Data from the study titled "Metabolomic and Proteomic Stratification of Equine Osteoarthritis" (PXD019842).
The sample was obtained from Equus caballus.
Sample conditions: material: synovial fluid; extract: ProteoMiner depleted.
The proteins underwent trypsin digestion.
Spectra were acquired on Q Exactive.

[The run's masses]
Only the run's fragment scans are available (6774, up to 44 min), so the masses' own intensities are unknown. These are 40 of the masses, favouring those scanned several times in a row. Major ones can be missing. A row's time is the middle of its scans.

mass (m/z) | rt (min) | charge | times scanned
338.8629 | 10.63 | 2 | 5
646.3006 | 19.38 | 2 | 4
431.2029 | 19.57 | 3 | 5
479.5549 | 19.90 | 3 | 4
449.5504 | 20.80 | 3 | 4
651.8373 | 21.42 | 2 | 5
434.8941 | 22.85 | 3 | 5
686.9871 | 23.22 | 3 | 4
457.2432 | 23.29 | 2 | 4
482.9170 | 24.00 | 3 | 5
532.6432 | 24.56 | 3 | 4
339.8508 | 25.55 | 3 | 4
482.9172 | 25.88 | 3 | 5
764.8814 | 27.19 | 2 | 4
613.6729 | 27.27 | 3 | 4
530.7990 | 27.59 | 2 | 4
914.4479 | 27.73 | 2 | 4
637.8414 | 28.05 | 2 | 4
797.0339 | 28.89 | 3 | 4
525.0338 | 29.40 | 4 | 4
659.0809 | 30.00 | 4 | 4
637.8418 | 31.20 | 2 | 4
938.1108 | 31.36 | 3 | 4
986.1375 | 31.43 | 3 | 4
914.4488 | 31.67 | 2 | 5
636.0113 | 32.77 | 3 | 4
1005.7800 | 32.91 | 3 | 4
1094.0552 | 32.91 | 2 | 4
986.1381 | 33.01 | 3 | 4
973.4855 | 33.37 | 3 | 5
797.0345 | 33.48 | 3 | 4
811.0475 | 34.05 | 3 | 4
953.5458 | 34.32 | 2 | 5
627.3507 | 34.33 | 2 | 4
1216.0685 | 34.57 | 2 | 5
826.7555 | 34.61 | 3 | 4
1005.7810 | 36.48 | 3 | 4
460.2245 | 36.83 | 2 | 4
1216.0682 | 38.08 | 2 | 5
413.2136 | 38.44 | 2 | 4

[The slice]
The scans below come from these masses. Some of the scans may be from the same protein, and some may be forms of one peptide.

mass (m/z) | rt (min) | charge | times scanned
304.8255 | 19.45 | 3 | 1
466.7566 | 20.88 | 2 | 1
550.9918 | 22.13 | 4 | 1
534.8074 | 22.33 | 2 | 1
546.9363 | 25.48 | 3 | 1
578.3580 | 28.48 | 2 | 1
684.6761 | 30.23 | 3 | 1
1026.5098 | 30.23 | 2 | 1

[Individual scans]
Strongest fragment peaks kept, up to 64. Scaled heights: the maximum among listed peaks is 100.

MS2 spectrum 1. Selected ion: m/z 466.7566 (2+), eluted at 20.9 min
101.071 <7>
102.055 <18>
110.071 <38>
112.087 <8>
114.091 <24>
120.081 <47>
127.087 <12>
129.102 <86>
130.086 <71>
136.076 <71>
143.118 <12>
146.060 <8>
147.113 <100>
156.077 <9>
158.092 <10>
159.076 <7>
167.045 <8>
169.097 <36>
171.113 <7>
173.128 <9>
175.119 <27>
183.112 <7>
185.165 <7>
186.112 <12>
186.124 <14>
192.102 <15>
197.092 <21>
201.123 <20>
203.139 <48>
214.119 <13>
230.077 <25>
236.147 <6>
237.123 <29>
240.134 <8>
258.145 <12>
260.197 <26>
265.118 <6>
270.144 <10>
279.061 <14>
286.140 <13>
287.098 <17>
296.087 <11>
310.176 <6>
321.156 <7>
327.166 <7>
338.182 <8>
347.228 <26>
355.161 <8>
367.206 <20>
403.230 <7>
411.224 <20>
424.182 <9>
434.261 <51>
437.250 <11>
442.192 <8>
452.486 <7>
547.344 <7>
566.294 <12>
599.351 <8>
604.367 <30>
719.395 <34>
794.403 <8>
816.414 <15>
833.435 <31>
Assigned peaks:
y1+: 147.113
y2+: 260.197
y3+: 347.228
y4+: 434.261
y5+: 547.344
y6+: 604.367
y7+: 719.395
y8+: 833.435
b2+: 214.119
y1-H2O+: 129.102
y1-NH3+: 130.086
y8-NH3+: 816.414
b2-NH3+: 197.092
a2+: 186.124
int. GLS-H2O: 240.134
int. GLS: 258.145
int. DGL: 286.140
int. NDG: 287.098
Top candidate: VNDGLSSLK (prob. 99%)

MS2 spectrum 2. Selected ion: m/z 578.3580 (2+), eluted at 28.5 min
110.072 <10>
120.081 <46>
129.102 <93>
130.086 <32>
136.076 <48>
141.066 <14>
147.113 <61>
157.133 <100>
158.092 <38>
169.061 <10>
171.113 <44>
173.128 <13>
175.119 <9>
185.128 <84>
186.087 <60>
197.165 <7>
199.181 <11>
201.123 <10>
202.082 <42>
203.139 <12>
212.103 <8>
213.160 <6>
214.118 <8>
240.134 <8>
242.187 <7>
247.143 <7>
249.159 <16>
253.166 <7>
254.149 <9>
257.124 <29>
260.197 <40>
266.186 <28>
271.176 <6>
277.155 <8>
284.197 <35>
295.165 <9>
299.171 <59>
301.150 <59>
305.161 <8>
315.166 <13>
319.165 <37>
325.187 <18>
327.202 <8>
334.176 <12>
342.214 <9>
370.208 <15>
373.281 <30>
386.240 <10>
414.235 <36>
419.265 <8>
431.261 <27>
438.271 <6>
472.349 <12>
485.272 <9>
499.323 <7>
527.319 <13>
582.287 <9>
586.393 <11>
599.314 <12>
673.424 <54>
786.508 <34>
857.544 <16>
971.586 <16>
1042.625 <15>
Assigned peaks:
y1+: 147.113
y2+: 260.197
y3+: 373.281
y4+: 472.349
y5+: 586.393
y6+: 673.424
y7+: 786.508
y8+: 857.544
y9+: 971.586
y10+: 1042.625
b2+: 185.128
b3+: 299.171
b4+: 370.208
y1-H2O+: 129.102
y1-NH3+: 130.086
y2-H2O+: 242.187
a2+: 157.133
a3+: 271.176
a4+: 342.214
int. ANA: 257.124
int. SNV: 301.150
int. LSN: 315.166
int. NVL: 327.202
int. LSNV: 414.235
Top candidate: IANALSNVLLK (prob. 99%)

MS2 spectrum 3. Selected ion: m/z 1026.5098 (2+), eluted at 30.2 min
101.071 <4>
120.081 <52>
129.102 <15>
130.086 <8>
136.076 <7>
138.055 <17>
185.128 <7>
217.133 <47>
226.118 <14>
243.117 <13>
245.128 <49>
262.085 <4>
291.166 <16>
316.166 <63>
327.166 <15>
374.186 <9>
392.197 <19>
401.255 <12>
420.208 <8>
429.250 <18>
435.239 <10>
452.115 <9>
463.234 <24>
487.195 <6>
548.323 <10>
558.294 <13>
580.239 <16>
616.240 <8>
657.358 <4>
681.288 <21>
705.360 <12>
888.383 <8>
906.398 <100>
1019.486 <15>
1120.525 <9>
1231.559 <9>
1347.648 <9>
Assigned peaks:
y3+: 291.166
y4+: 420.208
y5+: 580.239
y6+: 681.288
y8+: 906.398
y9+: 1019.486
y10+: 1120.525
y12+: 1347.648
b2+: 245.128
b3+: 392.197
b4+: 463.234
b6+: 705.360
y1-H2O+: 129.102
y1-NH3+: 130.086
y8-H2O+: 888.383
y11-NH3+: 1231.559
b3-H2O+: 374.186
a2+: 217.133
a4+: 435.239
int. AL: 185.128
int. PQ: 226.118
int. TC[+57.0215]: 262.085
int. PFA: 316.166
int. PQT: 327.166
int. PFAL: 429.250
int. PQTC[+57.0215]: 487.195
int. PFALE: 558.294
int. PQTC[+57.0215]E: 616.240
int. PFALEV: 657.358
imm Q: 101.071
imm F: 120.081
Top candidate: FPFALEVQTLPQTC[+57.0215]EGSK (prob. 99%)

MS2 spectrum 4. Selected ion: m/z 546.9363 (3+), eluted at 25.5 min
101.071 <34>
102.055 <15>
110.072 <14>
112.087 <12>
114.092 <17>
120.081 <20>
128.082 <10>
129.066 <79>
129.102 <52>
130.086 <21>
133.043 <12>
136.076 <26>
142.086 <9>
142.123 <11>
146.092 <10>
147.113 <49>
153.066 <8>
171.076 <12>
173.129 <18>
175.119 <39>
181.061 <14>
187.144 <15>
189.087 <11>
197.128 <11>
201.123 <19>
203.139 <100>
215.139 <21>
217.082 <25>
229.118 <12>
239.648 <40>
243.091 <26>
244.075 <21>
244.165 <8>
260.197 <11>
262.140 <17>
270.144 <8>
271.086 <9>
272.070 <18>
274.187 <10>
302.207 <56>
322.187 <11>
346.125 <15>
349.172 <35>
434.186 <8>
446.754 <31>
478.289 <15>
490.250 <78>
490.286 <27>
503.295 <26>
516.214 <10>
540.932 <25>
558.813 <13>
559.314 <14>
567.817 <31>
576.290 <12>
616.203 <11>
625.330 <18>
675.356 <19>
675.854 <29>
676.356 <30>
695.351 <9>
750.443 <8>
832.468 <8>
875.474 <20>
Assigned peaks:
y1+: 175.119
y2+: 322.187
y3+: 478.289
y3++: 239.648
y7++: 446.754
y8++: 503.295
y9++: 567.817
y10++: 625.330
y11++: 675.854
y4-NH3+: 576.290
y5-NH3+: 675.356
y7-NH3+: 875.474
y9-H2O++: 558.813
b2-H2O+: 271.086
b2-NH3+: 272.070
b5-H2O+: 616.203
a1+: 101.071
prec-H2O+++: 540.932
int. TDE: 346.125
imm E: 102.055
imm R-NH3: 112.087
imm F: 120.081
imm C(cam): 133.043
y9-H2O++ 13C: 559.314
y11++ 13C: 676.356
Top candidate: QC[+57.0215]TDEISIVDRFR (prob. 99%)

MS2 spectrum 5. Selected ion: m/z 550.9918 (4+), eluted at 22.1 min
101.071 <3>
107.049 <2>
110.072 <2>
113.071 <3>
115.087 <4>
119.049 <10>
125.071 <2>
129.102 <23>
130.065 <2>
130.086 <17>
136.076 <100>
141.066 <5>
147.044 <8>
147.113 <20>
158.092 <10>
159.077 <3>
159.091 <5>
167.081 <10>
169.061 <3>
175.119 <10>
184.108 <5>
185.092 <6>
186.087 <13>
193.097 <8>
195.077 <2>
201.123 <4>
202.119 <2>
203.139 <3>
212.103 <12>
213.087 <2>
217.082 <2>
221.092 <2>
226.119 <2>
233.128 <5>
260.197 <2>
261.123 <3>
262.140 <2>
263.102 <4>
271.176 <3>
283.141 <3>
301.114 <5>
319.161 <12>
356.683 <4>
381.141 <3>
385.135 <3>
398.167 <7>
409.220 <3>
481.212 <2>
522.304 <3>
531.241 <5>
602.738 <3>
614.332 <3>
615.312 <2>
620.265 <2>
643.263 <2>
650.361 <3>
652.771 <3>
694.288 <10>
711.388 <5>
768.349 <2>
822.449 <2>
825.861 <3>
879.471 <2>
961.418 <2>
Assigned peaks: nothing assigned
Top candidate: no peptide assigned

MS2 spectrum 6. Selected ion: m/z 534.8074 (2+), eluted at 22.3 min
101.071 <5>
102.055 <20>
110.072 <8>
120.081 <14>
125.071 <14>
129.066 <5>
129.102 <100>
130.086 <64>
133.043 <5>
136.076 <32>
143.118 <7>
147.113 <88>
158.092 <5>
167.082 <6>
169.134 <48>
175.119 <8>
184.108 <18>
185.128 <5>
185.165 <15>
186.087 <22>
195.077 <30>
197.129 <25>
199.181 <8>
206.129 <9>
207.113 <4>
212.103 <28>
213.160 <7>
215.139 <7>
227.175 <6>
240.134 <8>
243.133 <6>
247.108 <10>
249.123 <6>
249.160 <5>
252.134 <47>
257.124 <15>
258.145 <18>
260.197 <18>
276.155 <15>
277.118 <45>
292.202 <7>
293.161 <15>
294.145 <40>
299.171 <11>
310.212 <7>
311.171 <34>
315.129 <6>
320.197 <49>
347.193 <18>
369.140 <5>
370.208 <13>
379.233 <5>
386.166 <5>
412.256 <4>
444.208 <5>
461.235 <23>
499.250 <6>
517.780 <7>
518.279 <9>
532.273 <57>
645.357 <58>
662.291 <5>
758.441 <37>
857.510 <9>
Assigned peaks:
y1+: 147.113
y2+: 276.155
y3+: 347.193
y4+: 461.235
y5+: 532.273
y6+: 645.357
y7+: 758.441
y8+: 857.510
b2+: 212.103
b3+: 311.171
y1-H2O+: 129.102
y1-NH3+: 130.086
y2-H2O+: 258.145
y4-NH3+: 444.208
b2-NH3+: 195.077
b3-H2O+: 293.161
b3-NH3+: 294.145
a2+: 184.108
int. AN-CO: 158.092
int. PV-CO: 169.134
int. LA: 185.128
int. VI-CO: 185.165
int. AN: 186.087
int. PV: 197.129
int. IL-CO: 199.181
int. VI: 213.160
int. IL: 227.175
int. ANA: 257.124
int. LAN: 299.171
int. PVI: 310.212
int. NAE: 315.129
int. LANA: 370.208
int. ANAE: 386.166
int. ILAN: 412.256
imm E: 102.055
Top candidate: NPVILANAEK (prob. 99%)

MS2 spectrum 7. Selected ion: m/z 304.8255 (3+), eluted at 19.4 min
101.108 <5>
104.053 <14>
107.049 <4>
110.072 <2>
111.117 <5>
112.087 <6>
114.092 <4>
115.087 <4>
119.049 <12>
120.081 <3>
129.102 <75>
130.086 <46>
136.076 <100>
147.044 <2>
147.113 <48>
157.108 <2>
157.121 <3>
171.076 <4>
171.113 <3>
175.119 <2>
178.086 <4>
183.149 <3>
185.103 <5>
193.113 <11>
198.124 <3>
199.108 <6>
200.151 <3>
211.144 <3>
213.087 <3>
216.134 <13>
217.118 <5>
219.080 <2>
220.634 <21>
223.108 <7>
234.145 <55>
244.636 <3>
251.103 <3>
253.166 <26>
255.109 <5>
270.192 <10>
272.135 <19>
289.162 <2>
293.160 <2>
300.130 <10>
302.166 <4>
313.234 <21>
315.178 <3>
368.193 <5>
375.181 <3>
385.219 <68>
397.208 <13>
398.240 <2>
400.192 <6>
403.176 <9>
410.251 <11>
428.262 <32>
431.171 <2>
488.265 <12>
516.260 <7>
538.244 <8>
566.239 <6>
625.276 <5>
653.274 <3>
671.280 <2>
Assigned peaks:
y1+: 147.113
y3+: 397.208
y3++: 199.108
y5+: 671.280
y6++: 400.192
b4+: 516.260
b5++: 315.178
y1-H2O+: 129.102
y1-NH3+: 130.086
y5-H2O+: 653.274
a4+: 488.265
imm K: 101.108
Top candidate: LKNC[+57.0215]IDK with a sodium ion in place of a proton (+21.982 Da); the site is not settled (prob. 90%)

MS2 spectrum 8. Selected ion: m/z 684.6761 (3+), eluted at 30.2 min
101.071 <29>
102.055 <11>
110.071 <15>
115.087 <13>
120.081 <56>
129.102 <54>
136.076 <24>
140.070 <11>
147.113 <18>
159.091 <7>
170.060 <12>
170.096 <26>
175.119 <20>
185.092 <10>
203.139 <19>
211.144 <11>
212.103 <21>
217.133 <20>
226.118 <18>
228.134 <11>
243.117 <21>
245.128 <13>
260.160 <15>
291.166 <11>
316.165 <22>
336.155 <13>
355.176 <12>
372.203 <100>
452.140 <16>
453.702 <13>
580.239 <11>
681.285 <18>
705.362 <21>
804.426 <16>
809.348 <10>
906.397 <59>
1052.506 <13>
The same neutral mass as scan 3, at another charge and at about the same time. Shared peaks include scan 3's b2+, b6+, y3+, y5+, y6+ and y8+.
Assigned peaks:
y1+: 147.113
y3+: 291.166
y5+: 580.239
y6+: 681.285
y7+: 809.348
y8+: 906.397
y8++: 453.702
b2+: 245.128
b6+: 705.362
b7+: 804.426
y1-H2O+: 129.102
a2+: 217.133
int. PFA: 316.165
imm Q: 101.071
imm E: 102.055
imm F: 120.081
Top candidate: FPFALEVQTLPQTC[+57.0215]EGSK (prob. 99%)

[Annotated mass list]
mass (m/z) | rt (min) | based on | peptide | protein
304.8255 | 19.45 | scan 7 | LKNC[+57.0215]IDK and a sodium ion in place of a proton (+21.982 Da), position not fixed by the fragments | Major allergen I polypeptide chain 1-like (A0A9L0TNE5)
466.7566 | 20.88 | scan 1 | VNDGLSSLK | APOC3
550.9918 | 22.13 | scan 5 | unknown | -
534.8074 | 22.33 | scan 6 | NPVILANAEK | Major allergen I polypeptide chain 1-like (A0A9L0TNE5)
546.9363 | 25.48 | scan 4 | QC[+57.0215]TDEISIVDRFR | Uncharacterized protein (A0A9L0RZN3)
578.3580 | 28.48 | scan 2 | IANALSNVLLK | Uncharacterized protein (A0A9L0RZN3)
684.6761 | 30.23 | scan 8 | FPFALEVQTLPQTC[+57.0215]EGSK | A2M
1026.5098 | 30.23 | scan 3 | FPFALEVQTLPQTC[+57.0215]EGSK | A2M

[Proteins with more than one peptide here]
- Scans 2 and 4: 2 peptides of Uncharacterized protein (LOC102150493, A0A9L0RZN3). These scans cover residues 64-87 of its 93 residues.
- Scans 6 and 7: 2 peptides of Major allergen I polypeptide chain 1-like (A0A9L0TNE5). These scans cover residues 53-69 of its 117 residues.